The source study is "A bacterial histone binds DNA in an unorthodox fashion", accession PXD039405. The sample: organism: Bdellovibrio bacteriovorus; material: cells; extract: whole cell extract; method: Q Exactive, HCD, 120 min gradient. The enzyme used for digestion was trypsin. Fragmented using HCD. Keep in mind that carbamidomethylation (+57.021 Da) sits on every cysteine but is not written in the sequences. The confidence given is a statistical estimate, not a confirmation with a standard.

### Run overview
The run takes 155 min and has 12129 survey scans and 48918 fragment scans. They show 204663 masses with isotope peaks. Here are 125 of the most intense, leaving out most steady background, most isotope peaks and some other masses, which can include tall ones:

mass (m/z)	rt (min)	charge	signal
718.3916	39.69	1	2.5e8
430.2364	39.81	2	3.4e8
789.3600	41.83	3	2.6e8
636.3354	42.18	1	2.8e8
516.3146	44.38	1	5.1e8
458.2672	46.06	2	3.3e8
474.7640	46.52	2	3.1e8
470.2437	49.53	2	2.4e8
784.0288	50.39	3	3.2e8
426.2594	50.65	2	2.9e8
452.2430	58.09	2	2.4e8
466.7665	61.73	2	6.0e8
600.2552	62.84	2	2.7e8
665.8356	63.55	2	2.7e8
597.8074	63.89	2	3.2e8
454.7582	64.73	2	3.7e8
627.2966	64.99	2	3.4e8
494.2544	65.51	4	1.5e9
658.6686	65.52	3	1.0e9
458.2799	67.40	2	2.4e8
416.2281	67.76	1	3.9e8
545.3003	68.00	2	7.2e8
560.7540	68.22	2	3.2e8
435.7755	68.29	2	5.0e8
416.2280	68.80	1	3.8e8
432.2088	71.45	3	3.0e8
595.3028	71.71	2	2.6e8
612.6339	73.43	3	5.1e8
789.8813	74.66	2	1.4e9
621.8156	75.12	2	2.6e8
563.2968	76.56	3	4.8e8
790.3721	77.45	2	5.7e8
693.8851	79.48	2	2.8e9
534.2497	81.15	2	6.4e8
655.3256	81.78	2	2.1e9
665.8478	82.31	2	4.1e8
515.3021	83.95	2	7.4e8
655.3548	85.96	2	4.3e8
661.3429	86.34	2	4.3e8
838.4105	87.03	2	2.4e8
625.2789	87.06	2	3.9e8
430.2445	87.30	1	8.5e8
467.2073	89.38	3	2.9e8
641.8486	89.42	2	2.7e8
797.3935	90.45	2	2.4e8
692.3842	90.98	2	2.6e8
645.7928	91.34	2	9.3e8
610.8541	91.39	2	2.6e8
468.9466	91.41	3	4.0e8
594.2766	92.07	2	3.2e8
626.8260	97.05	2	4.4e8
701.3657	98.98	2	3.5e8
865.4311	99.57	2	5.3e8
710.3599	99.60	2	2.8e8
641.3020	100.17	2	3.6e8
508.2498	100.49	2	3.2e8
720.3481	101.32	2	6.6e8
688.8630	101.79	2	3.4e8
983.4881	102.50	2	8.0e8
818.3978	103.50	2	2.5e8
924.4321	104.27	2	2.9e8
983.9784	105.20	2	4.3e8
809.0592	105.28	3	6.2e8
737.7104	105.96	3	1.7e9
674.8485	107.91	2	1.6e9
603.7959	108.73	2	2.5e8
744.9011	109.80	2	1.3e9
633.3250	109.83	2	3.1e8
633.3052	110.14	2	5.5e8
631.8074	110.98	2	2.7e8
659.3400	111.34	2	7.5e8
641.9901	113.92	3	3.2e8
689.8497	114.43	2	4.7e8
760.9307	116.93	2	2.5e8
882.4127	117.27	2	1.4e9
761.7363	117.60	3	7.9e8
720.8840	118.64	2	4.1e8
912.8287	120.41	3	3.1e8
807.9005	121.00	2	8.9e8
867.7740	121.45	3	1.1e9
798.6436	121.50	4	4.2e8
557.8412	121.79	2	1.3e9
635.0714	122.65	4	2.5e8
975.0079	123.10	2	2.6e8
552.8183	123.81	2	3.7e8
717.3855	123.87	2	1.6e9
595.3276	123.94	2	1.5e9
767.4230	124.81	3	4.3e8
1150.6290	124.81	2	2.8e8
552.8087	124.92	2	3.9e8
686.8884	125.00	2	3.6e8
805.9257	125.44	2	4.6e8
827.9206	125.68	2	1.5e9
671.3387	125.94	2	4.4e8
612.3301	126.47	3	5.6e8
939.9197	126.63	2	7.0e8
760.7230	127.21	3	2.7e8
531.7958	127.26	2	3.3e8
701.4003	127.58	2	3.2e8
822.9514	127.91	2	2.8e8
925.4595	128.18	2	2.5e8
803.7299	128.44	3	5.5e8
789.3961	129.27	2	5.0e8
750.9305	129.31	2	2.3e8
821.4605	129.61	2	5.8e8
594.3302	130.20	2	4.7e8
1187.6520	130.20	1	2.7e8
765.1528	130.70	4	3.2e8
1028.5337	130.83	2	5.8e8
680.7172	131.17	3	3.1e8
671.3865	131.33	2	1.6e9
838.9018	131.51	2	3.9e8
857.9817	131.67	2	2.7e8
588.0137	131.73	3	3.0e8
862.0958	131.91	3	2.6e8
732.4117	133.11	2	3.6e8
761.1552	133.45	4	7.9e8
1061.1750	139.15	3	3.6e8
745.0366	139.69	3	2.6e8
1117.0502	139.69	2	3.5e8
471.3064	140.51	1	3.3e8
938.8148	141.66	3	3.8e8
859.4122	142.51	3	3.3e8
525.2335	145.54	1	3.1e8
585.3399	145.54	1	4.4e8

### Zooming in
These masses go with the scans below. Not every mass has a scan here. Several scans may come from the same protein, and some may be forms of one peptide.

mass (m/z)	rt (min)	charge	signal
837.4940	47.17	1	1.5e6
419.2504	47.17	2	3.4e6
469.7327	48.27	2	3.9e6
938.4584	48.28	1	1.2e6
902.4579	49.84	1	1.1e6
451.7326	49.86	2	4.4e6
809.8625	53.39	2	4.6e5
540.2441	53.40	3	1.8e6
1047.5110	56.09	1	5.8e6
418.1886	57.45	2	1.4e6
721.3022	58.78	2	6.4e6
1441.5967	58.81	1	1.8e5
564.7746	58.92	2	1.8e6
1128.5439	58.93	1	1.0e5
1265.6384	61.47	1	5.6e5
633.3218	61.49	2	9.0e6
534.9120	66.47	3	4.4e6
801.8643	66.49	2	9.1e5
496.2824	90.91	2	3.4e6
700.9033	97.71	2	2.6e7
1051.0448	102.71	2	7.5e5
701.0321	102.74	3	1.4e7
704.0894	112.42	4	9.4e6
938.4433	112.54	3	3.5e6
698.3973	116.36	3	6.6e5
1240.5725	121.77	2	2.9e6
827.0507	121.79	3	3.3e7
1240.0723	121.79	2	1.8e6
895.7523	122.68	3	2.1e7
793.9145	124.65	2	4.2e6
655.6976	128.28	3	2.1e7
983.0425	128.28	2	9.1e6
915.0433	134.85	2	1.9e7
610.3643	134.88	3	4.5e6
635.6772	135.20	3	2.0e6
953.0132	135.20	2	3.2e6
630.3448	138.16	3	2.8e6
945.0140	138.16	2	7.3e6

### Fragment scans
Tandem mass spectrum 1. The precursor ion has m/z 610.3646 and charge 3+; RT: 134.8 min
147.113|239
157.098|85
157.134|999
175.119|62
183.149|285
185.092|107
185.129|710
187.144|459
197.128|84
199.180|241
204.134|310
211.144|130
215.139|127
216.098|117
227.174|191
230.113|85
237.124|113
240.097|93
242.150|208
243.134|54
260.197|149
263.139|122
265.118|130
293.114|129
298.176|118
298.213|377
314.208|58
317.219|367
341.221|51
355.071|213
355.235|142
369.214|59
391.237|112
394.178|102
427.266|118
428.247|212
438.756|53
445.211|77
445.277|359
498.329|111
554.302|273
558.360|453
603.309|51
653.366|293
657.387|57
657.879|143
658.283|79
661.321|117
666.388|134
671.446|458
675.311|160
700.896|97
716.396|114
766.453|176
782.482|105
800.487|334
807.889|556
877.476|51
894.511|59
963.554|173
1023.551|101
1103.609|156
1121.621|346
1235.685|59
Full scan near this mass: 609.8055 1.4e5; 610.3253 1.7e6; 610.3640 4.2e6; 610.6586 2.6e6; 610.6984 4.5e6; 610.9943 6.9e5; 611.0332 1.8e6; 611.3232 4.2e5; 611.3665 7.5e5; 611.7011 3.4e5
Peak identities:
| m/z | ion |
|---|---|
| 147.11 | y1 +K |
| 204.13 | y2 +G |
| 317.22 | y3 +L |
| 445.28 | y4 +Q |
| 558.36 | y5 +I |
| 671.45 | y6 +I |
| 800.49 | y7 +E |
| 963.55 | y8 +Y |
| 1121.62 | y10 +GT |
| 666.39 | y12++ +PL |
| 185.13 | b2 +AI |
| 298.21 | b3 +L |
| 498.33 | b5 +LS |
| 427.27 | y4-H2O |
| 428.25 | y4-NH3 |
| 782.48 | y7-H2O |
| 1103.61 | y10-H2O |
| 700.90 | y13-H2O++ |
| 157.13 | a2 |
| 157.10 | internal-SP-CO |
| 183.15 | internal-PL-CO |
| 185.09 | internal-SP |
| 199.18 | internal-IL-CO |
| 211.14 | internal-PL |
| 215.14 | internal-EI-CO |
| 227.17 | internal-IL |
| 237.12 | internal-TY-CO |
| 242.15 | internal-IQ |
| 243.13 | internal-EI |
| 265.12 | internal-TY |
| 293.11 | internal-YE |
| 298.18 | internal-LSP |
| 314.21 | internal-LLS |
| 355.24 | internal-IIQ |
| 369.21 | internal-PLGT |
| 661.32 | internal-PLGTYE |
Suggested sequence: AILLSPLGTYEIIQLGK - confident, 99%

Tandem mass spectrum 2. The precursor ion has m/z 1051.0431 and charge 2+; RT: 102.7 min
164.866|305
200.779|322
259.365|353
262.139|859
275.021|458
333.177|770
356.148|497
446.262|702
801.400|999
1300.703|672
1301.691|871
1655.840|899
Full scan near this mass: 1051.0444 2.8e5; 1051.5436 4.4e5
Peak identities:
| m/z | ion |
|---|---|
| 262.14 | y2 +DK |
| 333.18 | y3 +A |
| 446.26 | y4 +I |
| 801.40 | y7 +PEE |
| 1300.70 | b11 |
| 1655.84 | b14 +PEE |
| 356.15 | internal-PEE |
Suggested sequence: YLIQELGREPTPEEIADK - tentative, 60%

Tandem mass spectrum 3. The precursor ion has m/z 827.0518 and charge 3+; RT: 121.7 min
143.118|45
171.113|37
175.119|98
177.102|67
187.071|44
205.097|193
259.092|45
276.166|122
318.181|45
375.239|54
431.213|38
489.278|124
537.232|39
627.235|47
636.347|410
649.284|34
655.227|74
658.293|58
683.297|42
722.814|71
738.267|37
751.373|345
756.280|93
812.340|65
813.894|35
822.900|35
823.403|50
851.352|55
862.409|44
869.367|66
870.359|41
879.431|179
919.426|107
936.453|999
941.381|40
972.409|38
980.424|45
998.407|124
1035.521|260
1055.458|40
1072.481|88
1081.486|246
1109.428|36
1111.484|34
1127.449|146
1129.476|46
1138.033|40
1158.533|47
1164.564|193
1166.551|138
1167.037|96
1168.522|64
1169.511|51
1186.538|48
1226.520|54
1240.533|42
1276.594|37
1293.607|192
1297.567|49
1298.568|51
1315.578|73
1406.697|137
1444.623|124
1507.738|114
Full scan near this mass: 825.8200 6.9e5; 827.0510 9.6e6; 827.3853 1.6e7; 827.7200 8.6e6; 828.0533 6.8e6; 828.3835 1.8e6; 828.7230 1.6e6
Peak identities:
| m/z | ion |
|---|---|
| 175.12 | y1 +R |
| 276.17 | y2 +T |
| 375.24 | y3 +V |
| 489.28 | y4 +N |
| 636.35 | y5 +F |
| 751.37 | y6 +D |
| 879.43 | y7 +Q |
| 936.45 | y8 +G |
| 1035.52 | y9 +V |
| 1164.56 | y10 +E |
| 1293.61 | y11 +E |
| 1406.70 | y12 +L |
| 1507.74 | y13 +T |
| 822.90 | y14++ +H |
| 1081.49 | y19++ |
| 1138.03 | y20++ +I |
| 205.10 | b2 +FG |
| 318.18 | b3 +I |
| 972.41 | b9 |
| 537.23 | b10++ +T |
| 1186.54 | b11 +L |
| 1315.58 | b12 +E |
| 658.29 | b12++ |
| 1444.62 | b13 +E |
| 722.81 | b13++ |
| 862.41 | y7-NH3 |
| 431.21 | y7-H2O++ |
| 919.43 | y8-NH3 |
| 813.89 | y14-H2O++ |
| 1072.48 | y19-H2O++ |
| 1168.52 | b11-H2O |
| 1297.57 | b12-H2O |
| 649.28 | b12-H2O++ |
| 177.10 | a2 |
| 143.12 | internal-GI-CO |
| 171.11 | internal-GI |
| 187.07 | internal-GE |
| 259.09 | internal-EE |
| 823.40 | y14++ iso1 |
| 1298.57 | b12-H2O iso1 |
Suggested sequence: FGIGEESDHTLEEVGQDFNVTR - confident, 99%

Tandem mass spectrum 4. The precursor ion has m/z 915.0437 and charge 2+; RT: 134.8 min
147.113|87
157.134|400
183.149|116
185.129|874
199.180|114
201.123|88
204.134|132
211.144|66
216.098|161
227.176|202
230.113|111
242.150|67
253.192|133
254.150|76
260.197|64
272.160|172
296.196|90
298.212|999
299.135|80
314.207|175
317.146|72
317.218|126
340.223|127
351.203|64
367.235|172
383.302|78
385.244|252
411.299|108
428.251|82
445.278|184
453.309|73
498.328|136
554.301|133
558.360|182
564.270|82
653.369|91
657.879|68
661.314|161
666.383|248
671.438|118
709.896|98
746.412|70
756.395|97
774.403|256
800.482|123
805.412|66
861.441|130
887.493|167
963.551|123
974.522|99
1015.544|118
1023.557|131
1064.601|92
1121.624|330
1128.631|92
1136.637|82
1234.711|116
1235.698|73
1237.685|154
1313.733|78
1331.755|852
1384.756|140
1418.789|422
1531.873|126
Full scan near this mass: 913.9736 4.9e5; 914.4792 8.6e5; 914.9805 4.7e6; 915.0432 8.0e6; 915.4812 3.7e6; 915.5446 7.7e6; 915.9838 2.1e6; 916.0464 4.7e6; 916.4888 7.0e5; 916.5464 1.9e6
The same neutral mass as scan 1, at another charge and at about the same time. Recurring here: that scan's y3, y4, y5, y6, y7, y8, y10 and y12++.
Peak identities:
| m/z | ion |
|---|---|
| 147.11 | y1 +K |
| 204.13 | y2 +G |
| 317.22 | y3 +L |
| 445.28 | y4 +Q |
| 558.36 | y5 +I |
| 671.44 | y6 +I |
| 800.48 | y7 +E |
| 963.55 | y8 +Y |
| 1064.60 | y9 +T |
| 1121.62 | y10 +G |
| 1234.71 | y11 +L |
| 1331.76 | y12 +P |
| 666.38 | y12++ |
| 1418.79 | y13 +S |
| 709.90 | y13++ |
| 1531.87 | y14 +L |
| 185.13 | b2 +AI |
| 298.21 | b3 +L |
| 411.30 | b4 +L |
| 498.33 | b5 +S |
| 428.25 | y4-NH3 |
| 1313.73 | y12-H2O |
| 157.13 | a2 |
| 383.30 | a4 |
| 183.15 | internal-PL-CO |
| 199.18 | internal-IL-CO |
| 201.12 | internal-LS |
| 211.14 | internal-PL |
| 227.18 | internal-IL |
| 242.15 | internal-IQ |
| 254.15 | internal-LGT-H2O |
| 272.16 | internal-LGT |
| 296.20 | internal-LLS-H2O |
| 314.21 | internal-LLS |
Suggested sequence: AILLSPLGTYEIIQLGK - confident, 99%

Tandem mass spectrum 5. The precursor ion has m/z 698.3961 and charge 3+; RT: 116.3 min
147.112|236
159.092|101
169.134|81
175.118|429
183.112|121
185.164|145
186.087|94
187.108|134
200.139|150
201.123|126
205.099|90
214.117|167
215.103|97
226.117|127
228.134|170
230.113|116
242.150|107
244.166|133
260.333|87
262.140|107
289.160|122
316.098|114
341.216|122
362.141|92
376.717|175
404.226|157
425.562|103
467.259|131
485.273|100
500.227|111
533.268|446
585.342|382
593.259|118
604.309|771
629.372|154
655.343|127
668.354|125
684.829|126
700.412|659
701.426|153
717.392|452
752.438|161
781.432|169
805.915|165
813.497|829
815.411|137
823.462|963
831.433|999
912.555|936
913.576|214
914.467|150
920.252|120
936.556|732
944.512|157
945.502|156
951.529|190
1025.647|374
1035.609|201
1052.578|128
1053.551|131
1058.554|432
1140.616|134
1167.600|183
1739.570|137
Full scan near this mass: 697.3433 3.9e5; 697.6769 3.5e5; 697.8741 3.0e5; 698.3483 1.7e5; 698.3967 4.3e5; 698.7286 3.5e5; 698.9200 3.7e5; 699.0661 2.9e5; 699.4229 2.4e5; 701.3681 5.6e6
Peak identities:
| m/z | ion |
|---|---|
| 175.12 | y1 +R |
| 404.23 | y3 +QT |
| 533.27 | y4 +E |
| 604.31 | y5 +A |
| 717.39 | y6 +L |
| 831.43 | y7 +N |
| 944.51 | y8 +L |
| 1058.55 | y9 +N |
| 752.44 | b7 |
| 376.72 | b7++ |
| 823.46 | b8 +A |
| 936.56 | b9 +I |
| 1035.61 | b10 +V |
| 1140.62 | y10-NH3 |
| 951.53 | b18-NH3++ |
| 200.14 | internal-IN-CO |
| 214.12 | internal-VN |
| 228.13 | internal-IN |
| 230.11 | internal-QT |
| 341.22 | internal-LNL |
Suggested sequence: KVINPAEAIVNLNLAEQTR - confident, 99%
Looks chimeric with: AATQLVIAQVLNR, 2+, precursor 698.92. Ions: y2 289.16, b5 485.27, y5 629.37, y6 700.41, y7 813.50, y9 1025.65

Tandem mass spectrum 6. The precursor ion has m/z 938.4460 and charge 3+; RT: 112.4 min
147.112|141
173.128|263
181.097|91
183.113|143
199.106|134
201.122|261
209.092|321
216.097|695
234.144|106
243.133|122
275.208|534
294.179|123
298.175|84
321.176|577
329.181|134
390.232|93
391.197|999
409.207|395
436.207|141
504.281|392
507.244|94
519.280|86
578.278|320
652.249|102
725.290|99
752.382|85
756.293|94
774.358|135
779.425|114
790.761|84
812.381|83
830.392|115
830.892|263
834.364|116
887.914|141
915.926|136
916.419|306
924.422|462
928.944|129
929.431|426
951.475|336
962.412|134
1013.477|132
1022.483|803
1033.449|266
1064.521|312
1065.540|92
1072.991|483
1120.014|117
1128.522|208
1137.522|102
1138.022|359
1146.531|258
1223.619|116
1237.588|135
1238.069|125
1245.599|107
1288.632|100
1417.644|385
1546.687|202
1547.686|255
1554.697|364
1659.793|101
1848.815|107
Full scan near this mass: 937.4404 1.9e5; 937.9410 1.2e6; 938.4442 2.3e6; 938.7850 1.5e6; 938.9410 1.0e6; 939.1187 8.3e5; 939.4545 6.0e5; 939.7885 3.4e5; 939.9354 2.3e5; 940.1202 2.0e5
Peak identities:
| m/z | ion |
|---|---|
| 147.11 | y1 +K |
| 275.21 | y2 +K |
| 390.23 | y3 +D |
| 519.28 | y4 +E |
| 779.43 | y6 +FI |
| 951.48 | y8 +GD |
| 1288.63 | y11 +SHL |
| 924.42 | y16++ |
| 1022.48 | y18++ +PV |
| 1072.99 | y19++ +T |
| 1137.52 | y20++ +E |
| 1237.59 | y22++ +SL |
| 1013.48 | y18-H2O++ |
| 1128.52 | y20-H2O++ |
| 209.09 | b2-H2O |
| 409.21 | b4-H2O |
| 752.38 | b7-H2O |
| 199.11 | a2 |
| 298.18 | internal-PIS |
Suggested sequence: EPISLETPVGEEEDSHLGDFIEDKK - confident, 99%

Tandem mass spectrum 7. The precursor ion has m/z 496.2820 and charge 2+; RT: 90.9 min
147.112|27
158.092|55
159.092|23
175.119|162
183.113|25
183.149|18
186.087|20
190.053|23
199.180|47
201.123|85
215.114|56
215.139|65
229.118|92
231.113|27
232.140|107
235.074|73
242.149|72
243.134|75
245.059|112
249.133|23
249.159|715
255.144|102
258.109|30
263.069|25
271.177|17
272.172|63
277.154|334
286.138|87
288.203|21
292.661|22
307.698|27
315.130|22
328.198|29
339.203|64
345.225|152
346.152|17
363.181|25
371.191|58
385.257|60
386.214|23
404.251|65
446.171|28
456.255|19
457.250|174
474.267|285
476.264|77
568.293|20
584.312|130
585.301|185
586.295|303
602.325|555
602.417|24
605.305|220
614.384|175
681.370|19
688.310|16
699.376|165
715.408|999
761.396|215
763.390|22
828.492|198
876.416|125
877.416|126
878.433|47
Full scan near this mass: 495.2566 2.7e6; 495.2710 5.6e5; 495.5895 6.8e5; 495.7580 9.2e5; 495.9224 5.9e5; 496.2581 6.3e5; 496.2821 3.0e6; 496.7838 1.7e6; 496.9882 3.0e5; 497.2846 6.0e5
Peak identities:
| m/z | ion |
|---|---|
| 175.12 | y1 +R |
| 232.14 | y2 +G |
| 345.23 | y3 +L |
| 474.27 | y4 +E |
| 602.33 | y5 +Q |
| 715.41 | y6 +I |
| 828.49 | y7 +L |
| 277.15 | b2 +YL |
| 158.09 | y1-NH3 |
| 215.11 | y2-NH3 |
| 328.20 | y3-NH3 |
| 456.26 | y4-H2O |
| 584.31 | y5-H2O |
| 585.30 | y5-NH3 |
| 292.66 | y5-H2O++ |
| 249.16 | a2 |
| 215.14 | internal-EL-CO |
| 242.15 | internal-IQ |
| 243.13 | internal-EL |
| 258.11 | internal-QE |
| 371.19 | internal-IQE |
Suggested sequence: YLIQELGR - confident, 99%

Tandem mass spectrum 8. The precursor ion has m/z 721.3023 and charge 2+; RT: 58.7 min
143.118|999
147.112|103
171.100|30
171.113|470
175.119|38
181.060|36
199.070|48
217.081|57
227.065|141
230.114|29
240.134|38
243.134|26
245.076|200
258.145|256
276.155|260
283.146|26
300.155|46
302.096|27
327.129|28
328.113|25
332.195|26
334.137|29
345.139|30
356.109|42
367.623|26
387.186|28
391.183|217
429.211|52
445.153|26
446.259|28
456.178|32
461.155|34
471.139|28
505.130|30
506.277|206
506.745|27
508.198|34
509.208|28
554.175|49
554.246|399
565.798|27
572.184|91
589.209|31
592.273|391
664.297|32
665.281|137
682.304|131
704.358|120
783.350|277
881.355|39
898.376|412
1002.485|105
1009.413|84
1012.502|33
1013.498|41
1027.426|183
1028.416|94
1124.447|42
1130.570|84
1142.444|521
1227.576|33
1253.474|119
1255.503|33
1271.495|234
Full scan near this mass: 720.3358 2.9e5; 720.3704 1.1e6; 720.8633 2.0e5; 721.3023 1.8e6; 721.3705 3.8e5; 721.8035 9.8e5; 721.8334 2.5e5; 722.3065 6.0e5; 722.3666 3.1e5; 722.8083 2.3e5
Peak identities:
| m/z | ion |
|---|---|
| 147.11 | y1 +K |
| 276.16 | y2 +E |
| 391.18 | y3 +D |
| 554.25 | y4 +Y |
| 682.30 | y5 +Q |
| 783.35 | y6 +T |
| 898.38 | y7 +D |
| 1027.43 | y8 +E |
| 1142.44 | y9 +D |
| 1271.50 | y10 +E |
| 171.11 | b2 +GL |
| 300.16 | b3 +E |
| 258.15 | y2-H2O |
| 664.30 | y5-H2O |
| 665.28 | y5-NH3 |
| 881.36 | y7-NH3 |
| 1009.41 | y8-H2O |
| 1124.45 | y9-H2O |
| 1253.47 | y10-H2O |
| 143.12 | a2 |
| 199.07 | internal-DT-H2O |
| 217.08 | internal-DT |
| 227.07 | internal-ED-H2O |
| 230.11 | internal-TQ |
| 243.13 | internal-LE |
| 245.08 | internal-ED |
| 327.13 | internal-DTQ-H2O |
| 345.14 | internal-DTQ |
| 461.16 | internal-DEDT |
Suggested sequence: GLEDEDTQYDEK - confident, 99%

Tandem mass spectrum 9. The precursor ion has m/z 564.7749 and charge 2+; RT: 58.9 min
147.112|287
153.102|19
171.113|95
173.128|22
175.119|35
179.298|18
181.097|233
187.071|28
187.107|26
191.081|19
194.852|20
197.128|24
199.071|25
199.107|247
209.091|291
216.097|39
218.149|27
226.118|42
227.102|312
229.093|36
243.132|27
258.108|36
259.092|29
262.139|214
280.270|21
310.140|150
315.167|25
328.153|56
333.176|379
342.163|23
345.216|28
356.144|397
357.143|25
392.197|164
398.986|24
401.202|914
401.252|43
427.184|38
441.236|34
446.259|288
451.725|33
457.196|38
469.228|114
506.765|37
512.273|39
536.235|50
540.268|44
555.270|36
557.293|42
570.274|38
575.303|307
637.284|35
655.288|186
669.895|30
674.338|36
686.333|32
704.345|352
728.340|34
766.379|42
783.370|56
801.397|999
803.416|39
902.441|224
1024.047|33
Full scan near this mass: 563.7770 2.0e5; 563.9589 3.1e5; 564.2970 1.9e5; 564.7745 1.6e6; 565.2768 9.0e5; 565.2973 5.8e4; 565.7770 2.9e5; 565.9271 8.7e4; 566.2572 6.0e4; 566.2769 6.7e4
Peak identities:
| m/z | ion |
|---|---|
| 147.11 | y1 +K |
| 262.14 | y2 +D |
| 333.18 | y3 +A |
| 446.26 | y4 +I |
| 575.30 | y5 +E |
| 704.35 | y6 +E |
| 801.40 | y7 +P |
| 401.20 | y7++ |
| 902.44 | y8 +T |
| 451.73 | y8++ |
| 227.10 | b2 +EP |
| 315.17 | y3-H2O |
| 557.29 | y5-H2O |
| 686.33 | y6-H2O |
| 392.20 | y7-H2O++ |
| 209.09 | b2-H2O |
| 310.14 | b3-H2O |
| 536.24 | b5-H2O |
| 199.11 | a2 |
| 187.07 | internal-AD |
| 243.13 | internal-EI |
| 259.09 | internal-EE |
| 356.14 | internal-PEE |
| 469.23 | internal-PEEI |
| 540.27 | internal-PEEIA |
| 655.29 | internal-PEEIAD |
Suggested sequence: EPTPEEIADK - confident, 99%

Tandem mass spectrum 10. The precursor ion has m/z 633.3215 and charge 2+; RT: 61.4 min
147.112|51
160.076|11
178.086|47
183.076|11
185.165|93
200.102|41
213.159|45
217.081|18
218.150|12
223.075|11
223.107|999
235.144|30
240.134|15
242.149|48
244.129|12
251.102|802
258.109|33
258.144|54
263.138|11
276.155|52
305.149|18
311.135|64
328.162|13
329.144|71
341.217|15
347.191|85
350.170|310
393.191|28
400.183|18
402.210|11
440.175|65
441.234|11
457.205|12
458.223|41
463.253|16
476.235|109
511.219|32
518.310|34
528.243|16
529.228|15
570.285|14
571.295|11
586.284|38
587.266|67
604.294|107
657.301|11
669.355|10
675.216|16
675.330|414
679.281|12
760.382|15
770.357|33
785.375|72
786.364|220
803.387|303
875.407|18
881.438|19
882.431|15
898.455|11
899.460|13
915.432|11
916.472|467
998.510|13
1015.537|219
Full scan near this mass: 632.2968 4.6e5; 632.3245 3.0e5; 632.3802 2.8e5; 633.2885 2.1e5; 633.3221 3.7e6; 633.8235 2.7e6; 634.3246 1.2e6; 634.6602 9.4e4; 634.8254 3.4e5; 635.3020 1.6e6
Peak identities:
| m/z | ion |
|---|---|
| 147.11 | y1 +K |
| 276.16 | y2 +E |
| 347.19 | y3 +A |
| 476.24 | y4 +E |
| 604.29 | y5 +Q |
| 675.33 | y6 +A |
| 803.39 | y7 +Q |
| 916.47 | y8 +L |
| 1015.54 | y9 +V |
| 251.10 | b2 +SY |
| 350.17 | b3 +V |
| 463.25 | b4 +L |
| 258.14 | y2-H2O |
| 458.22 | y4-H2O |
| 586.28 | y5-H2O |
| 587.27 | y5-NH3 |
| 785.38 | y7-H2O |
| 786.36 | y7-NH3 |
| 393.19 | y7-H2O++ |
| 898.46 | y8-H2O |
| 998.51 | y9-NH3 |
| 223.11 | a2 |
| 185.17 | internal-VL-CO |
| 200.10 | internal-QA |
| 213.16 | internal-VL |
| 235.14 | internal-YV-CO |
| 242.15 | internal-LQ |
| 258.11 | internal-QE |
| 263.14 | internal-YV |
| 311.14 | internal-AQE-H2O |
| 328.16 | internal-QAQ |
| 329.14 | internal-AQE |
| 341.22 | internal-VLQ |
| 400.18 | internal-AQEA |
| 457.21 | internal-QAQE |
Suggested sequence: SYVLQAQEAEK - confident, 99%

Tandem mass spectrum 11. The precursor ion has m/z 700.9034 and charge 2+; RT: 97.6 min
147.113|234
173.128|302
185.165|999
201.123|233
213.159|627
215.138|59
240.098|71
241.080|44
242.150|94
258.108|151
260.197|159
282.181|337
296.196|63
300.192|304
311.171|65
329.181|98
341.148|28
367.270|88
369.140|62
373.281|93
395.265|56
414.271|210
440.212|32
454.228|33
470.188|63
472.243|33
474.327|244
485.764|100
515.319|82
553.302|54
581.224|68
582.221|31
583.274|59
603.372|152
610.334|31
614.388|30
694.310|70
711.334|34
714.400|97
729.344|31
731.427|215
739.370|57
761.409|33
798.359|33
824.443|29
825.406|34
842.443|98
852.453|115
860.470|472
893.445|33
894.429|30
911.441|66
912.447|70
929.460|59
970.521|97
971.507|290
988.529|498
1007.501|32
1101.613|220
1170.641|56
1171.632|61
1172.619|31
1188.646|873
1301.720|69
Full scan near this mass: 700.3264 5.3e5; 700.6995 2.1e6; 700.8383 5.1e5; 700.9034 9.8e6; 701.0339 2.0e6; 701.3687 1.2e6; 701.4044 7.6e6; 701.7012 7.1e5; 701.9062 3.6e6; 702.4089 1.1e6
Peak identities:
| m/z | ion |
|---|---|
| 147.11 | y1 +K |
| 260.20 | y2 +I |
| 373.28 | y3 +L |
| 474.33 | y4 +T |
| 603.37 | y5 +E |
| 731.43 | y6 +Q |
| 860.47 | y7 +E |
| 988.53 | y8 +Q |
| 1101.61 | y9 +L |
| 1188.65 | y10 +S |
| 1301.72 | y11 +L |
| 213.16 | b2 +VL |
| 300.19 | b3 +S |
| 714.40 | y6-NH3 |
| 970.52 | y8-H2O |
| 971.51 | y8-NH3 |
| 485.76 | y8-H2O++ |
| 1170.64 | y10-H2O |
| 282.18 | b3-H2O |
| 395.27 | b4-H2O |
| 185.17 | a2 |
| 173.13 | internal-LS-CO |
| 201.12 | internal-LS |
| 215.14 | internal-TL |
| 240.10 | internal-QE-H2O |
| 242.15 | internal-LQ |
| 258.11 | internal-QE |
| 311.17 | internal-SLQ-H2O |
| 329.18 | internal-SLQ |
| 472.24 | internal-QETL |
Suggested sequence: VLSLQEQETLIK - confident, 99%
Looks chimeric with: GNKPNVELIQDMM[+15.9949]VTPAVK, 3+, precursor 700.70. Ions: y4 414.27, y5 515.32, b6 610.33, y6 614.39, b7 739.37, b8 852.45

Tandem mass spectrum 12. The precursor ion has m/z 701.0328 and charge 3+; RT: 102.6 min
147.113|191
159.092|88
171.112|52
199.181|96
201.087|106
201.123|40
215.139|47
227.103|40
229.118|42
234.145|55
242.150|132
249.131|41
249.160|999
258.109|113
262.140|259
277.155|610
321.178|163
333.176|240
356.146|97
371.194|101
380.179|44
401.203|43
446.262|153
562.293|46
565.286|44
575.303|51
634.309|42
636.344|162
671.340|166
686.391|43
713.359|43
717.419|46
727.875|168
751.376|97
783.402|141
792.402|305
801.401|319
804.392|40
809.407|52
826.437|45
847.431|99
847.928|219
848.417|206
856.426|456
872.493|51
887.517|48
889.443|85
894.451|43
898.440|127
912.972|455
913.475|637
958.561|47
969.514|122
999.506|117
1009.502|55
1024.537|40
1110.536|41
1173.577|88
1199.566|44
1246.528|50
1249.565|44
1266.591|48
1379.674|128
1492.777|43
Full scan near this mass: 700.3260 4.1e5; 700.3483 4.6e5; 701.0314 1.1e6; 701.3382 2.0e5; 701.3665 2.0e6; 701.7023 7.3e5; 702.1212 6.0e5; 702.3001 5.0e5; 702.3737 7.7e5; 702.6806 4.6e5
Relative to scan 9, this peptide measures about 972.54 Da heavier. The peaks in common include scan 9's y1, y2, y3, y4, y5, y7 and y7++.
Peak identities:
| m/z | ion |
|---|---|
| 147.11 | y1 +K |
| 262.14 | y2 +D |
| 333.18 | y3 +A |
| 446.26 | y4 +I |
| 575.30 | y5 +E |
| 801.40 | y7 +PE |
| 401.20 | y7++ |
| 999.51 | y9 +PT |
| 671.34 | y12++ +GRE |
| 727.88 | y13++ +L |
| 792.40 | y14++ +E |
| 856.43 | y15++ +Q |
| 912.97 | y16++ +I |
| 969.51 | y17++ +L |
| 277.16 | b2 +YL |
| 1110.54 | y10-H2O |
| 634.31 | y11-NH3++ |
| 847.43 | y15-H2O++ |
| 249.16 | a2 |
| 171.11 | internal-LG |
| 227.10 | internal-EP |
| 242.15 | internal-IQ |
| 258.11 | internal-QE |
| 356.15 | internal-PEE |
| 371.19 | internal-IQE |
| 913.48 | y16++ iso1 |
Suggested sequence: YLIQELGREPTPEEIADK - confident, 99%

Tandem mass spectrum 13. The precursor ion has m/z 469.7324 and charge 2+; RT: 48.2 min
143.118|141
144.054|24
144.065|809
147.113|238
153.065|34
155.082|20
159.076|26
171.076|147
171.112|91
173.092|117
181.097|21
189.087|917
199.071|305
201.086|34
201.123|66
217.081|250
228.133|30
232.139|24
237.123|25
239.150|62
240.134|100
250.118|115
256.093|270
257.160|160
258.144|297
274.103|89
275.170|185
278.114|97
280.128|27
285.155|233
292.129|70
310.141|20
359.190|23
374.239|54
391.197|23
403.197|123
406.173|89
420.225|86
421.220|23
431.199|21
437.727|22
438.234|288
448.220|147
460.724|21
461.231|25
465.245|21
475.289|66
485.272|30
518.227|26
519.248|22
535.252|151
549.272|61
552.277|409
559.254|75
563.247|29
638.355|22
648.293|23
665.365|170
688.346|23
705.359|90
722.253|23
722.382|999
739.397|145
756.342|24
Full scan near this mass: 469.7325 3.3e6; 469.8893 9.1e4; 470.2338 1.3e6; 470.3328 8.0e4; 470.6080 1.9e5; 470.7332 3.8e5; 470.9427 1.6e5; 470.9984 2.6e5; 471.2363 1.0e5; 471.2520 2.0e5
Peak identities:
| m/z | ion |
|---|---|
| 147.11 | y1 +K |
| 275.17 | y2 +Q |
| 438.23 | y3 +Y |
| 552.28 | y4 +N |
| 665.37 | y5 +L |
| 722.38 | y6 +G |
| 217.08 | b2 +DT |
| 274.10 | b3 +G |
| 257.16 | y2-H2O |
| 258.14 | y2-NH3 |
| 420.23 | y3-H2O |
| 535.25 | y4-NH3 |
| 705.36 | y6-NH3 |
| 199.07 | b2-H2O |
| 256.09 | b3-H2O |
| 189.09 | a2 |
| 460.72 | precursor-H2O++ |
| 143.12 | internal-GL-CO |
| 159.08 | internal-TG |
| 171.11 | internal-GL |
| 228.13 | internal-LN |
| 250.12 | internal-NY-CO |
| 278.11 | internal-NY |
| 285.16 | internal-GLN |
| 292.13 | internal-YQ |
| 391.20 | internal-LNY |
| 406.17 | internal-NYQ |
| 448.22 | internal-GLNY |
Suggested sequence: DTGLNYQK - confident, 99%

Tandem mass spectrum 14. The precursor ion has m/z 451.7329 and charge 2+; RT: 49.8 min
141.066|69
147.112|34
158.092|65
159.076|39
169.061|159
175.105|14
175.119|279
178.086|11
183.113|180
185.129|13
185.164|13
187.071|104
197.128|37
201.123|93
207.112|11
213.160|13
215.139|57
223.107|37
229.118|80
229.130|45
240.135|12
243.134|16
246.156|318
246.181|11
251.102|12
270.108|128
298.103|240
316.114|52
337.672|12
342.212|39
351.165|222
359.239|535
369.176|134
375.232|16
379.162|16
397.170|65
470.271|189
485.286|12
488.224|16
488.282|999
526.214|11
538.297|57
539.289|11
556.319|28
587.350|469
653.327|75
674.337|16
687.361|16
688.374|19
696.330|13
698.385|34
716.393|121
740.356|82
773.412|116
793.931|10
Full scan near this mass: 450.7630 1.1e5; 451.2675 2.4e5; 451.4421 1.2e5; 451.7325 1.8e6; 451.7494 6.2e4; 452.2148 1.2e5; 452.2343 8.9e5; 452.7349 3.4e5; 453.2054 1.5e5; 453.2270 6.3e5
Peak identities:
| m/z | ion |
|---|---|
| 175.12 | y1 +R |
| 246.16 | y2 +A |
| 359.24 | y3 +I |
| 488.28 | y4 +E |
| 587.35 | y5 +V |
| 716.39 | y6 +E |
| 773.41 | y7 +G |
| 187.07 | b2 +EG |
| 316.11 | b3 +E |
| 158.09 | y1-NH3 |
| 229.13 | y2-NH3 |
| 342.21 | y3-NH3 |
| 470.27 | y4-H2O |
| 698.39 | y6-H2O |
| 169.06 | b2-H2O |
| 298.10 | b3-H2O |
| 397.17 | b4-H2O |
| 526.21 | b5-H2O |
| 159.08 | a2 |
| 185.13 | internal-IA |
| 201.12 | internal-EV-CO |
| 215.14 | internal-EI-CO |
| 229.12 | internal-EV |
| 243.13 | internal-EI |
Suggested sequence: EGEVEIAR - confident, 99%

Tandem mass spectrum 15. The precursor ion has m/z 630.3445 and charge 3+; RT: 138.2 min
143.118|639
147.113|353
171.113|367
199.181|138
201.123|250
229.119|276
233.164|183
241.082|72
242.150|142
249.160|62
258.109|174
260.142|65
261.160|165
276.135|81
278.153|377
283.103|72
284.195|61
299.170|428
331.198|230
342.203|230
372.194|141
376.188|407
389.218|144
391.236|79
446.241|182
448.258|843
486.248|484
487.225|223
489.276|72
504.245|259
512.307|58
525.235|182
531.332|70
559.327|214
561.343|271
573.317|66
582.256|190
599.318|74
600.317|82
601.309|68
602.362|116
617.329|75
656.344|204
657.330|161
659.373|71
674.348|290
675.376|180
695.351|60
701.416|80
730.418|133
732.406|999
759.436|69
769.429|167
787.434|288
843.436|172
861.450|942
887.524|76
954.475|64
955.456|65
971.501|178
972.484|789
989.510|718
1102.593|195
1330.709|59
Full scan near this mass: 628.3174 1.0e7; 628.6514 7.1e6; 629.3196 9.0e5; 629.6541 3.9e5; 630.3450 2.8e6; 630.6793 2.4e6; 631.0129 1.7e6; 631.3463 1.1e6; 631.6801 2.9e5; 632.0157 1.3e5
Peak identities:
| m/z | ion |
|---|---|
| 147.11 | y1 +K |
| 278.15 | y2 +M |
| 391.24 | y3 +L |
| 448.26 | y4 +G |
| 561.34 | y5 +I |
| 732.41 | y7 +GN |
| 861.45 | y8 +E |
| 989.51 | y9 +Q |
| 1102.59 | y10 +I |
| 1330.71 | y12 +DL |
| 171.11 | b2 +GL |
| 299.17 | b3 +Q |
| 446.24 | b4 +F |
| 559.33 | b5 +L |
| 674.35 | b6 +D |
| 787.43 | b7 +L |
| 260.14 | y2-H2O |
| 843.44 | y8-H2O |
| 971.50 | y9-H2O |
| 972.48 | y9-NH3 |
| 486.25 | y9-H2O++ |
| 656.34 | b6-H2O |
| 657.33 | b6-NH3 |
| 769.43 | b7-H2O |
| 143.12 | a2 |
| 531.33 | a5 |
| 759.44 | a7 |
| 201.12 | internal-LD-CO |
| 229.12 | internal-LD |
| 233.16 | internal-FL-CO |
| 242.15 | internal-LQ |
| 258.11 | internal-QE |
| 261.16 | internal-FL |
| 276.14 | internal-QF |
| 284.20 | internal-IGL |
| 342.20 | internal-LDL |
| 376.19 | internal-FLD |
| 389.22 | internal-LQF |
| 504.25 | internal-QFLD |
Suggested sequence: GLQFLDLIQEGNIGLMK - confident, 99%

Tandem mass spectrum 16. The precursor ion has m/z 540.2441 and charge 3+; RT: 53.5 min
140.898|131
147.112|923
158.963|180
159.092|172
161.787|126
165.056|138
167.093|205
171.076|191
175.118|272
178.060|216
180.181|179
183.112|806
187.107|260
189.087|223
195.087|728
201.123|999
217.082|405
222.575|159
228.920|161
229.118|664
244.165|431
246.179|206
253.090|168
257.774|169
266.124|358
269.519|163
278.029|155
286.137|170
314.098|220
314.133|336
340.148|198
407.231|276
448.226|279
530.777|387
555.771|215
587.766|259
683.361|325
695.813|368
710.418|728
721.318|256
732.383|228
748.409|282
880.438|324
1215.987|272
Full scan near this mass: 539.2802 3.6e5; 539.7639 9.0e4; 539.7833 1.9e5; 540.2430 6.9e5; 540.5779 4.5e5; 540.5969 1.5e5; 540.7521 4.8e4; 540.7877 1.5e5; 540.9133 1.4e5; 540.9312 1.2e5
Peak identities:
| m/z | ion |
|---|---|
| 147.11 | y1 +K |
| 246.18 | y2 +V |
| 683.36 | y5 +HNW |
| 587.77 | y9++ |
| 695.81 | y11++ +SE |
| 229.12 | b2 +LD |
| 880.44 | y7-CH4SO |
| 555.77 | y9-CH4SO++ |
| 201.12 | a2 |
| 159.09 | immonium W |
Suggested sequence: LDSETEM[+15.9949]NHNWVK - fairly confident, 90%

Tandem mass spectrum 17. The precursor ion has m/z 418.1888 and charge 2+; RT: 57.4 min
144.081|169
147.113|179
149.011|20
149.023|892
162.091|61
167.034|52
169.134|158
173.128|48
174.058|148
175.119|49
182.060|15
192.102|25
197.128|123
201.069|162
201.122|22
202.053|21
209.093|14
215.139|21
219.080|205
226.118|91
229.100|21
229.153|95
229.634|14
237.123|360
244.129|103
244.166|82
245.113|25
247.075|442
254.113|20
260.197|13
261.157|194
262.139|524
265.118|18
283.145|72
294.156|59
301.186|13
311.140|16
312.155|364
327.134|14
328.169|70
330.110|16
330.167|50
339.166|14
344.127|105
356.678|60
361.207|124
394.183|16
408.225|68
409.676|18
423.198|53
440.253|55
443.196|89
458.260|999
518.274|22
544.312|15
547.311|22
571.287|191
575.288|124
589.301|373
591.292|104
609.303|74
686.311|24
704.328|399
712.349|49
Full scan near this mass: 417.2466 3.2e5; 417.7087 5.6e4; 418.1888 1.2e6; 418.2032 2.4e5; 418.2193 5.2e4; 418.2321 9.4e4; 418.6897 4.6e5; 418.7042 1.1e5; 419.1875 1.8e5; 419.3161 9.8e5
Peak identities:
| m/z | ion |
|---|---|
| 147.11 | y1 +K |
| 262.14 | y2 +D |
| 361.21 | y3 +V |
| 458.26 | y4 +P |
| 229.63 | y4++ |
| 589.30 | y5 +M |
| 704.33 | y6 +D |
| 247.08 | b2 +MD |
| 244.13 | y2-H2O |
| 245.11 | y2-NH3 |
| 440.25 | y4-H2O |
| 571.29 | y5-H2O |
| 686.31 | y6-H2O |
| 219.08 | a2 |
| 409.68 | precursor-NH3++ |
| 169.13 | internal-PV-CO |
| 197.13 | internal-PV |
| 229.10 | internal-MP |
| 312.16 | internal-PVD |
| 328.17 | internal-MPV |
| 344.13 | internal-DMP |
| 443.20 | internal-DMPV |
Suggested sequence: MDMPVDK - confident, 99%

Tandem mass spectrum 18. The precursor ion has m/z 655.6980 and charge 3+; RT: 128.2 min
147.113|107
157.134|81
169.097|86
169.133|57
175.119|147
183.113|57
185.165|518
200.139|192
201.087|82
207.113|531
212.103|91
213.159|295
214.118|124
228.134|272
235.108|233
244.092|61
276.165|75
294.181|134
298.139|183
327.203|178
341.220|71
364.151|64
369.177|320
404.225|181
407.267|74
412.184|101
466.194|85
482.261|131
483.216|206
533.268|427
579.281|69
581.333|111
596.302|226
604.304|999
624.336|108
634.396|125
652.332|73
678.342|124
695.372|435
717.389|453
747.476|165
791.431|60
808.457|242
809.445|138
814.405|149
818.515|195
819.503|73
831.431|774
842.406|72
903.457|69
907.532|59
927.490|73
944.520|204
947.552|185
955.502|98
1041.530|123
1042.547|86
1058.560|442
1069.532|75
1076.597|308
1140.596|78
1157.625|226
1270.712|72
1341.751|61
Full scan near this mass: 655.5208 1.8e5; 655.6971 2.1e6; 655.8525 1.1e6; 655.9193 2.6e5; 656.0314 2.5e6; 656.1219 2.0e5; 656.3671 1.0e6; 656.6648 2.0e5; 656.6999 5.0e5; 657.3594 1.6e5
Against scan 5, this peptide measures about 128.09 Da lighter. The peaks in common include that scan's y1, y3, y4, y5, y6, y7, y8 and y9. Shifted by that mass: that scan's b7 to 624.34 (b6 here), b8 to 695.37 (b7 here), b9 to 808.46 (b8 here), b10 to 907.53 (b9 here).
Peak identities:
| m/z | ion |
|---|---|
| 175.12 | y1 +R |
| 276.17 | y2 +T |
| 404.23 | y3 +Q |
| 533.27 | y4 +E |
| 604.30 | y5 +A |
| 717.39 | y6 +L |
| 831.43 | y7 +N |
| 944.52 | y8 +L |
| 1058.56 | y9 +N |
| 1157.63 | y10 +V |
| 1270.71 | y11 +I |
| 1341.75 | y12 +A |
| 213.16 | b2 +VI |
| 327.20 | b3 +N |
| 624.34 | b6 +PAE |
| 695.37 | b7 +A |
| 808.46 | b8 +I |
| 907.53 | b9 +V |
| 814.41 | y7-NH3 |
| 927.49 | y8-NH3 |
| 1041.53 | y9-NH3 |
| 1140.60 | y10-NH3 |
| 678.34 | b7-NH3 |
| 791.43 | b8-NH3 |
| 185.17 | a2 |
| 169.10 | internal-PA |
| 200.14 | internal-IN-CO |
| 201.09 | internal-AE |
| 212.10 | internal-NP |
| 214.12 | internal-VN |
| 228.13 | internal-IN |
| 298.14 | internal-PAE |
| 341.22 | internal-LNL |
| 369.18 | internal-PAEA |
| 412.18 | internal-NPAE |
| 482.26 | internal-PAEAI |
| 581.33 | internal-PAEAIV |
Suggested sequence: VINPAEAIVNLNLAEQTR - confident, 99%
Looks chimeric with: AYEEALNLLFK, 2+, precursor 655.85. Ions: y1 147.11, b2 235.11, y2 294.18, b3 364.15, y3 407.27, y5 634.40, y6 747.48, y7 818.52, y8 947.55, y9 1076.60

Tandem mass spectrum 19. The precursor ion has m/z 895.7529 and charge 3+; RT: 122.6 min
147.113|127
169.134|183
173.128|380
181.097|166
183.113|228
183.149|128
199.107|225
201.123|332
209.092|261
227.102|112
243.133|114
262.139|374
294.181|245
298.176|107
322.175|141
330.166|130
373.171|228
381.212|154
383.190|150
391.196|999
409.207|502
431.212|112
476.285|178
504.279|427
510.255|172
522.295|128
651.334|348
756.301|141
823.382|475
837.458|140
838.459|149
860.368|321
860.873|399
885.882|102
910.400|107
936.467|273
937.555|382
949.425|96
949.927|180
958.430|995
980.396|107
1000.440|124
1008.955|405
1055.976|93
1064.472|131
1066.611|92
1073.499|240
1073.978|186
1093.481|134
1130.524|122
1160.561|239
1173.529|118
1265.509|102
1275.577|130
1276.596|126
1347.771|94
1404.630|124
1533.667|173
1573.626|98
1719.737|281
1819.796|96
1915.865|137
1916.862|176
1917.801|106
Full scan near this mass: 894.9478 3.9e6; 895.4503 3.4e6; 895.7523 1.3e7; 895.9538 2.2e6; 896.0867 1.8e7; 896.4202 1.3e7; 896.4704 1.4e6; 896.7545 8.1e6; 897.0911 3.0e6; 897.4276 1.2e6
Compared with scan 6, this peptide measures about 128.08 Da lighter. The peaks in common include that scan's y1. Shifted by that mass, divided by the ion's charge: scan 6's y6 to 651.33 (y5 here), y8 to 823.38 (y7 here), y11 to 1160.56 (y10 here), y16++ to 860.37 (y15++ here), y18++ to 958.43 (y17++ here).
Peak identities:
| m/z | ion |
|---|---|
| 147.11 | y1 +K |
| 262.14 | y2 +D |
| 651.33 | y5 +FIE |
| 823.38 | y7 +GD |
| 936.47 | y8 +L |
| 1160.56 | y10 +SH |
| 1275.58 | y11 +D |
| 1404.63 | y12 +E |
| 1533.67 | y13 +E |
| 1719.74 | y15 +GE |
| 860.37 | y15++ |
| 1915.87 | y17 +PV |
| 958.43 | y17++ |
| 1008.96 | y18++ +T |
| 1173.53 | y21++ +SLE |
| 227.10 | b2 +EP |
| 373.17 | y3-H2O |
| 949.43 | y17-H2O++ |
| 1000.44 | y18-NH3++ |
| 1064.47 | y19-H2O++ |
| 209.09 | b2-H2O |
| 322.18 | b3-H2O |
| 409.21 | b4-H2O |
| 522.30 | b5-H2O |
| 199.11 | a2 |
| 173.13 | internal-IS-CO |
| 183.11 | internal-IS-H2O |
| 201.12 | internal-IS |
| 243.13 | internal-LE |
| 298.18 | internal-PIS |
| 330.17 | internal-SLE |
| 383.19 | internal-PVGE |
| 431.21 | internal-SLET |
| 860.87 | y15++ iso1 |
| 949.93 | y17-H2O++ iso1 |
| 1916.86 | y17 iso1 |
Suggested sequence: EPISLETPVGEEEDSHLGDFIEDK - confident, 99%

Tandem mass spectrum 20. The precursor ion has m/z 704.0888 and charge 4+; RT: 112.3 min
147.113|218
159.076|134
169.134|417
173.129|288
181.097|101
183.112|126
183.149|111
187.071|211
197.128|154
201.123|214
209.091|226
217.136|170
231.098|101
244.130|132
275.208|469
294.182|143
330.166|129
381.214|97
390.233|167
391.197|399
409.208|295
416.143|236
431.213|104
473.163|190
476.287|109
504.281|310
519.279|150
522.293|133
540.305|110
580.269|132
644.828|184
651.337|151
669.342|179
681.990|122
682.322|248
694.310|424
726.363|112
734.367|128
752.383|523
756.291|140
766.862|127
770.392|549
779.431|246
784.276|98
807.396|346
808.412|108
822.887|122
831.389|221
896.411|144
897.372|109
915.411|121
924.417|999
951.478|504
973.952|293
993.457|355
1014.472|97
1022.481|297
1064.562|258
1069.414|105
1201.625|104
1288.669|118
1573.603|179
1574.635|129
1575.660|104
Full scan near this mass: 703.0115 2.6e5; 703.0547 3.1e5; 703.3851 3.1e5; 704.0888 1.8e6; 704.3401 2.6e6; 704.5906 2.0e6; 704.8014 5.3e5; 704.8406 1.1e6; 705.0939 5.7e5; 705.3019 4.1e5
The same neutral mass as scan 6, in a different charge state and at about the same time. The peaks in common include that scan's y1, y2, y3, y4, y6, y8, y16++ and y18++.
Peak identities:
| m/z | ion |
|---|---|
| 147.11 | y1 +K |
| 275.21 | y2 +K |
| 390.23 | y3 +D |
| 519.28 | y4 +E |
| 779.43 | y6 +FI |
| 951.48 | y8 +GD |
| 1064.56 | y9 +L |
| 1201.63 | y10 +H |
| 1288.67 | y11 +S |
| 644.83 | y11++ |
| 766.86 | y13++ +ED |
| 831.39 | y14++ +E |
| 924.42 | y16++ +GE |
| 973.95 | y17++ +V |
| 1022.48 | y18++ +P |
| 681.99 | y18+++ |
| 540.31 | b5 |
| 669.34 | b6 +E |
| 770.39 | b7 +T |
| 381.21 | y6-H2O++ |
| 915.41 | y16-H2O++ |
| 209.09 | b2-H2O |
| 409.21 | b4-H2O |
| 522.29 | b5-H2O |
| 651.34 | b6-H2O |
| 752.38 | b7-H2O |
| 159.08 | internal-GE-CO |
| 169.13 | internal-PV-CO |
| 173.13 | internal-IS-CO |
| 183.11 | internal-IS-H2O |
| 187.07 | internal-GE |
| 197.13 | internal-PV |
| 201.12 | internal-IS |
| 231.10 | internal-ET |
| 244.13 | internal-DK |
| 330.17 | internal-SLE |
| 431.21 | internal-SLET |
| 682.32 | y18+++ iso1 |
Suggested sequence: EPISLETPVGEEEDSHLGDFIEDKK - confident, 99%

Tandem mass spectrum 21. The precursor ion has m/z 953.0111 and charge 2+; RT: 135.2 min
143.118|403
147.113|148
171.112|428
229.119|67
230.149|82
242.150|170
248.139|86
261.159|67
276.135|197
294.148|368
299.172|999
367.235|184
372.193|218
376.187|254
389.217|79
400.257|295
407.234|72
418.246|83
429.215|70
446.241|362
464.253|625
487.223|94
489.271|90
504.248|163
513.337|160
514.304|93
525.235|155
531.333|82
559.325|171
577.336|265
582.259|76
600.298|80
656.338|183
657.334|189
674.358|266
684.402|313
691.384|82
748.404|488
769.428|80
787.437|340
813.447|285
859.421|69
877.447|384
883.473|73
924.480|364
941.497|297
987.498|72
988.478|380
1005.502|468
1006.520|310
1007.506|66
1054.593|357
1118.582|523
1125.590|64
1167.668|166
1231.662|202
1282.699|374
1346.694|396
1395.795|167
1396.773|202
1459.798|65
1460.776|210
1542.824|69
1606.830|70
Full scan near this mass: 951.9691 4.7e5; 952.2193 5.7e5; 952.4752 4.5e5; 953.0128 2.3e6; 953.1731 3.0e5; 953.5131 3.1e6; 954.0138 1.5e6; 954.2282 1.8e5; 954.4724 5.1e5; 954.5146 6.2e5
Relative to scan 15, this peptide measures about 16.00 Da heavier. The peaks in common include that scan's b2, b3, b4, b5, b6, b7 and y1. Moved by the same mass: scan 15's y2 to 294.15, y3 to 407.23, y4 to 464.25, y5 to 577.34, y7 to 748.40.
Peak identities:
| m/z | ion |
|---|---|
| 147.11 | y1 +K |
| 294.15 | y2 +M[+15.9949] |
| 407.23 | y3 +L |
| 464.25 | y4 +G |
| 577.34 | y5 +I |
| 691.38 | y6 +N |
| 748.40 | y7 +G |
| 877.45 | y8 +E |
| 1005.50 | y9 +Q |
| 1118.58 | y10 +I |
| 1231.66 | y11 +L |
| 1346.69 | y12 +D |
| 1459.80 | y13 +L |
| 1606.83 | y14 +F |
| 171.11 | b2 +GL |
| 299.17 | b3 +Q |
| 446.24 | b4 +F |
| 559.33 | b5 +L |
| 674.36 | b6 +D |
| 787.44 | b7 +L |
| 230.15 | y2-CH4SO |
| 400.26 | y4-CH4SO |
| 513.34 | y5-CH4SO |
| 684.40 | y7-CH4SO |
| 813.45 | y8-CH4SO |
| 859.42 | y8-H2O |
| 987.50 | y9-H2O |
| 988.48 | y9-NH3 |
| 1054.59 | y10-CH4SO |
| 1167.67 | y11-CH4SO |
| 1282.70 | y12-CH4SO |
| 429.22 | b4-NH3 |
| 656.34 | b6-H2O |
| 657.33 | b6-NH3 |
| 769.43 | b7-H2O |
| 143.12 | a2 |
| 418.25 | a4 |
| 229.12 | internal-LD |
| 242.15 | internal-LQ |
| 248.14 | internal-QF-CO |
| 261.16 | internal-FL |
| 276.14 | internal-QF |
| 376.19 | internal-FLD |
| 389.22 | internal-LQF |
| 489.27 | internal-FLDL |
| 504.25 | internal-QFLD |
Suggested sequence: GLQFLDLIQEGNIGLM[+15.9949]K - confident, 99%

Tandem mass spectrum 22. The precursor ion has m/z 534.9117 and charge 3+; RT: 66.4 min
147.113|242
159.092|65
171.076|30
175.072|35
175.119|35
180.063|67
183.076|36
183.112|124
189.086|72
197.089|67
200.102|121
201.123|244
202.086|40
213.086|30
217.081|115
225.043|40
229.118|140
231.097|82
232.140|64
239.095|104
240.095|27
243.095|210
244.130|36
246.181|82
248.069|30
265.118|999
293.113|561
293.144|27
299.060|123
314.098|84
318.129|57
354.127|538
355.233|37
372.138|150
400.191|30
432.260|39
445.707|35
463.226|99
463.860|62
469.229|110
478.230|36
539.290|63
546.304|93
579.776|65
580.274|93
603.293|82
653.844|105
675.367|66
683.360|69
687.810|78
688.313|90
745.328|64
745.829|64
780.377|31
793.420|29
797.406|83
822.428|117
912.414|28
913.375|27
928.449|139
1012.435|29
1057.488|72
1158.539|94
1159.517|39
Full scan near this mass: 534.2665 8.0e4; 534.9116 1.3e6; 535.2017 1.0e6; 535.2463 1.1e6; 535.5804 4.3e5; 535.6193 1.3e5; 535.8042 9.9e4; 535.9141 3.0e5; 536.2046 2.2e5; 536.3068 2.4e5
Relative to scan 16, this peptide measures about 16.00 Da lighter. The peaks in common include scan 16's b2, y1, y2 and y5. Shifted by that mass, divided by the ion's charge: scan 16's y9++ to 579.78, y11++ to 687.81.
Peak identities:
| m/z | ion |
|---|---|
| 147.11 | y1 +K |
| 246.18 | y2 +V |
| 432.26 | y3 +W |
| 546.30 | y4 +N |
| 683.36 | y5 +H |
| 797.41 | y6 +N |
| 928.45 | y7 +M |
| 1057.49 | y8 +E |
| 1158.54 | y9 +T |
| 579.78 | y9++ |
| 687.81 | y11++ +SE |
| 745.33 | y12++ +D |
| 229.12 | b2 +LD |
| 780.38 | y6-NH3 |
| 201.12 | a2 |
| 318.13 | internal-SET |
| 159.09 | immonium W |
| 688.31 | y11++ iso1 |
| 745.83 | y12++ iso1 |
Suggested sequence: LDSETEMNHNWVK - confident, 99%

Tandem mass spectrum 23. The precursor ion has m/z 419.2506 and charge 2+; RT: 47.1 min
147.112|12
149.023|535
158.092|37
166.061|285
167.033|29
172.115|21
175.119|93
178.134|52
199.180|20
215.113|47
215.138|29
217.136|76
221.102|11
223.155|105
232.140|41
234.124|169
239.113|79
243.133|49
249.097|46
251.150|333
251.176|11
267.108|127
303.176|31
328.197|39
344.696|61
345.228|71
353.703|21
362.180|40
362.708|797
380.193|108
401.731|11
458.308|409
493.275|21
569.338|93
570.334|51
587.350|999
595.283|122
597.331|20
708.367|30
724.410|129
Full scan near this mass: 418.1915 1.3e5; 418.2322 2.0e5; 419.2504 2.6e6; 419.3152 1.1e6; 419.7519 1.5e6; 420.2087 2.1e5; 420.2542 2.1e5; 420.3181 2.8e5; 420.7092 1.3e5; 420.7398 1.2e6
Peak identities:
| m/z | ion |
|---|---|
| 175.12 | y1 +R |
| 232.14 | y2 +G |
| 345.23 | y3 +I |
| 458.31 | y4 +L |
| 587.35 | y5 +E |
| 724.41 | y6 +H |
| 362.71 | y6++ |
| 251.15 | b2 +IH |
| 380.19 | b3 +E |
| 493.28 | b4 +L |
| 158.09 | y1-NH3 |
| 215.11 | y2-NH3 |
| 328.20 | y3-NH3 |
| 569.34 | y5-H2O |
| 353.70 | y6-H2O++ |
| 362.18 | b3-H2O |
| 223.16 | a2 |
| 215.14 | internal-EL-CO |
| 239.11 | internal-HE-CO |
| 243.13 | internal-EL |
| 249.10 | internal-HE-H2O |
| 267.11 | internal-HE |
Suggested sequence: IHELIGR - confident, 99%

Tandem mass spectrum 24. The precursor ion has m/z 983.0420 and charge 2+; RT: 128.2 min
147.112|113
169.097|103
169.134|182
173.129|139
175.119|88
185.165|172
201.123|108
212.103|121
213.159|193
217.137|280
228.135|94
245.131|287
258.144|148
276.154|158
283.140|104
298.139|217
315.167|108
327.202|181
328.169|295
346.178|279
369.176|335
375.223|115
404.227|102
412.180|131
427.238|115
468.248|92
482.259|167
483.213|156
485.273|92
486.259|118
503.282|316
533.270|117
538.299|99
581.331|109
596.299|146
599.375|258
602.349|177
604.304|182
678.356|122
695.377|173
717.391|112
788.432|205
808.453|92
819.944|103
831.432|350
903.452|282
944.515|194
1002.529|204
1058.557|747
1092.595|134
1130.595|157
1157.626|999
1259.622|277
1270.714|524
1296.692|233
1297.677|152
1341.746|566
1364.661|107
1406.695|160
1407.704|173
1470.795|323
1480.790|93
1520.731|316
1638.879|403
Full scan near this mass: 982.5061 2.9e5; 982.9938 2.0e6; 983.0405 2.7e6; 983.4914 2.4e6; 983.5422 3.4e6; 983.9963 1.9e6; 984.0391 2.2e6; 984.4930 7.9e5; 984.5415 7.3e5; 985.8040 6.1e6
Same neutral mass as scan 18, in a different charge state and at about the same time. The peaks in common include that scan's y5, y6, y7, y8, y9, y10, y11 and y12.
Peak identities:
| m/z | ion |
|---|---|
| 175.12 | y1 +R |
| 404.23 | y3 +QT |
| 533.27 | y4 +E |
| 604.30 | y5 +A |
| 717.39 | y6 +L |
| 831.43 | y7 +N |
| 944.52 | y8 +L |
| 1058.56 | y9 +N |
| 1157.63 | y10 +V |
| 1270.71 | y11 +I |
| 1341.75 | y12 +A |
| 1470.80 | y13 +E |
| 1638.88 | y15 +PA |
| 819.94 | y15++ |
| 213.16 | b2 +VI |
| 327.20 | b3 +N |
| 695.38 | b7 |
| 808.45 | b8 +I |
| 185.17 | a2 |
| 169.10 | internal-PA |
| 212.10 | internal-NP |
| 228.14 | internal-IN |
| 283.14 | internal-NPA |
| 298.14 | internal-PAE |
| 369.18 | internal-PAEA |
| 412.18 | internal-NPAE |
| 482.26 | internal-PAEAI |
| 581.33 | internal-PAEAIV |
Suggested sequence: VINPAEAIVNLNLAEQTR - confident, 99%

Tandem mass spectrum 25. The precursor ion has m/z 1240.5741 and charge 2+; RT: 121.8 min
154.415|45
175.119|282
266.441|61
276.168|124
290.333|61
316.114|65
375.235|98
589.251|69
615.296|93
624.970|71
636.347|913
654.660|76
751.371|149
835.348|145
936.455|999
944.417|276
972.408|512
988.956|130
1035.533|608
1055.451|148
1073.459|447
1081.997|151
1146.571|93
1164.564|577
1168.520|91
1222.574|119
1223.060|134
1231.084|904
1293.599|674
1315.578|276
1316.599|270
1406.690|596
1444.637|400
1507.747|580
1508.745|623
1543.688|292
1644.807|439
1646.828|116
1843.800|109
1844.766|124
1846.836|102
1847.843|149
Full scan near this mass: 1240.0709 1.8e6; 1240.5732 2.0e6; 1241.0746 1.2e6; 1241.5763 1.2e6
Peak identities:
| m/z | ion |
|---|---|
| 175.12 | y1 +R |
| 276.17 | y2 +T |
| 375.24 | y3 +V |
| 636.35 | y5 +FN |
| 751.37 | y6 +D |
| 936.46 | y8 +GQ |
| 1035.53 | y9 +V |
| 1164.56 | y10 +E |
| 1293.60 | y11 +E |
| 1406.69 | y12 +L |
| 1507.75 | y13 +T |
| 1644.81 | y14 +H |
| 1846.84 | y16 +SD |
| 835.35 | b8 |
| 972.41 | b9 +H |
| 1073.46 | b10 +T |
| 1315.58 | b12 +LE |
| 1444.64 | b13 +E |
| 1543.69 | b14 +V |
| 1843.80 | b17 +GQD |
| 1146.57 | y10-H2O |
| 1055.45 | b10-H2O |
| 1168.52 | b11-H2O |
| 944.42 | a9 |
| 1231.08 | precursor-H2O++ |
| 316.11 | internal-GEE |
| 1508.75 | y13 iso1 |
| 1847.84 | y16 iso1 |
Suggested sequence: FGIGEESDHTLEEVGQDFNVTR via the M+1 peak - confident, 99%

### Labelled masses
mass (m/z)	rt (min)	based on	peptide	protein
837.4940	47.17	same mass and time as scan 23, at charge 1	IHELIGR	rpoD
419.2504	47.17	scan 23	IHELIGR	rpoD
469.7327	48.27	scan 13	DTGLNYQK	rpoD
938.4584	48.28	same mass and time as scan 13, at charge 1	DTGLNYQK	rpoD
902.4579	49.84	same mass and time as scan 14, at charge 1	EGEVEIAR	rpoD
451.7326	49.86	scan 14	EGEVEIAR	rpoD
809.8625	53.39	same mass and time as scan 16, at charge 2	LDSETEM[+15.9949]NHNWVK	rpoD
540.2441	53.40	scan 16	LDSETEM[+15.9949]NHNWVK	rpoD
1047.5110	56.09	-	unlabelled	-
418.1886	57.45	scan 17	MDMPVDK	rpoD
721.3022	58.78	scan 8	GLEDEDTQYDEK	rpoD
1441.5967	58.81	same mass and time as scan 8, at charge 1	GLEDEDTQYDEK	rpoD
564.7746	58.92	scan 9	EPTPEEIADK	rpoD
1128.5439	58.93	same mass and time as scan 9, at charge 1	EPTPEEIADK	rpoD
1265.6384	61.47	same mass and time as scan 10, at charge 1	SYVLQAQEAEK	rpoD
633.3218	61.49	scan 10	SYVLQAQEAEK	rpoD
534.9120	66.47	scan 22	LDSETEMNHNWVK	rpoD
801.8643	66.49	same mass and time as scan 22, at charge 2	LDSETEMNHNWVK	rpoD
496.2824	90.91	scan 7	YLIQELGR	rpoD
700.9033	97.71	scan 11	VLSLQEQETLIK	rpoD
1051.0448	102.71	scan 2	YLIQELGREPTPEEIADK (uncertain)	rpoD, if the peptide is right
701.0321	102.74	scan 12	YLIQELGREPTPEEIADK	rpoD
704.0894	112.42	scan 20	EPISLETPVGEEEDSHLGDFIEDKK	rpoD
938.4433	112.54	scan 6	EPISLETPVGEEEDSHLGDFIEDKK	rpoD
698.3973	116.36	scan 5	KVINPAEAIVNLNLAEQTR	rpoD
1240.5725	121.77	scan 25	FGIGEESDHTLEEVGQDFNVTR via the M+1 peak	rpoD
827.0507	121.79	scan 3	FGIGEESDHTLEEVGQDFNVTR	rpoD
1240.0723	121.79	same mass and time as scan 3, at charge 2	FGIGEESDHTLEEVGQDFNVTR	rpoD
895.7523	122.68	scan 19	EPISLETPVGEEEDSHLGDFIEDK	rpoD
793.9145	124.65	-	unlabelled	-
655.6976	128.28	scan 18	VINPAEAIVNLNLAEQTR	rpoD
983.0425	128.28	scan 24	VINPAEAIVNLNLAEQTR	rpoD
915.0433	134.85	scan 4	AILLSPLGTYEIIQLGK	rpoD
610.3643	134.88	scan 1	AILLSPLGTYEIIQLGK	rpoD
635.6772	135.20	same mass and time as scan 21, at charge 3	GLQFLDLIQEGNIGLM[+15.9949]K	rpoD
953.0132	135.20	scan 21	GLQFLDLIQEGNIGLM[+15.9949]K	rpoD
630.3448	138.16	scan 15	GLQFLDLIQEGNIGLMK	rpoD
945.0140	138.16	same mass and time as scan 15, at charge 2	GLQFLDLIQEGNIGLMK	rpoD

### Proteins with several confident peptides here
- Scans 1, 3, 4, 5, 6, 7, 8, 9, 10, 11, 12, 13, 14, 15, 16, 17, 18, 19, 20, 21, 22, 23, 24 and 25: 18 peptides of RNA polymerase sigma factor SigA (rpoD, Q6MR57). These scans cover residues 16-27, 136-143, 155-171, 186-197, 203-209, 318-325, 328-338, 343-355, 394-410, 465-489, 499-541 and 559-580 of its 609 residues. Scan 2 may belong here too.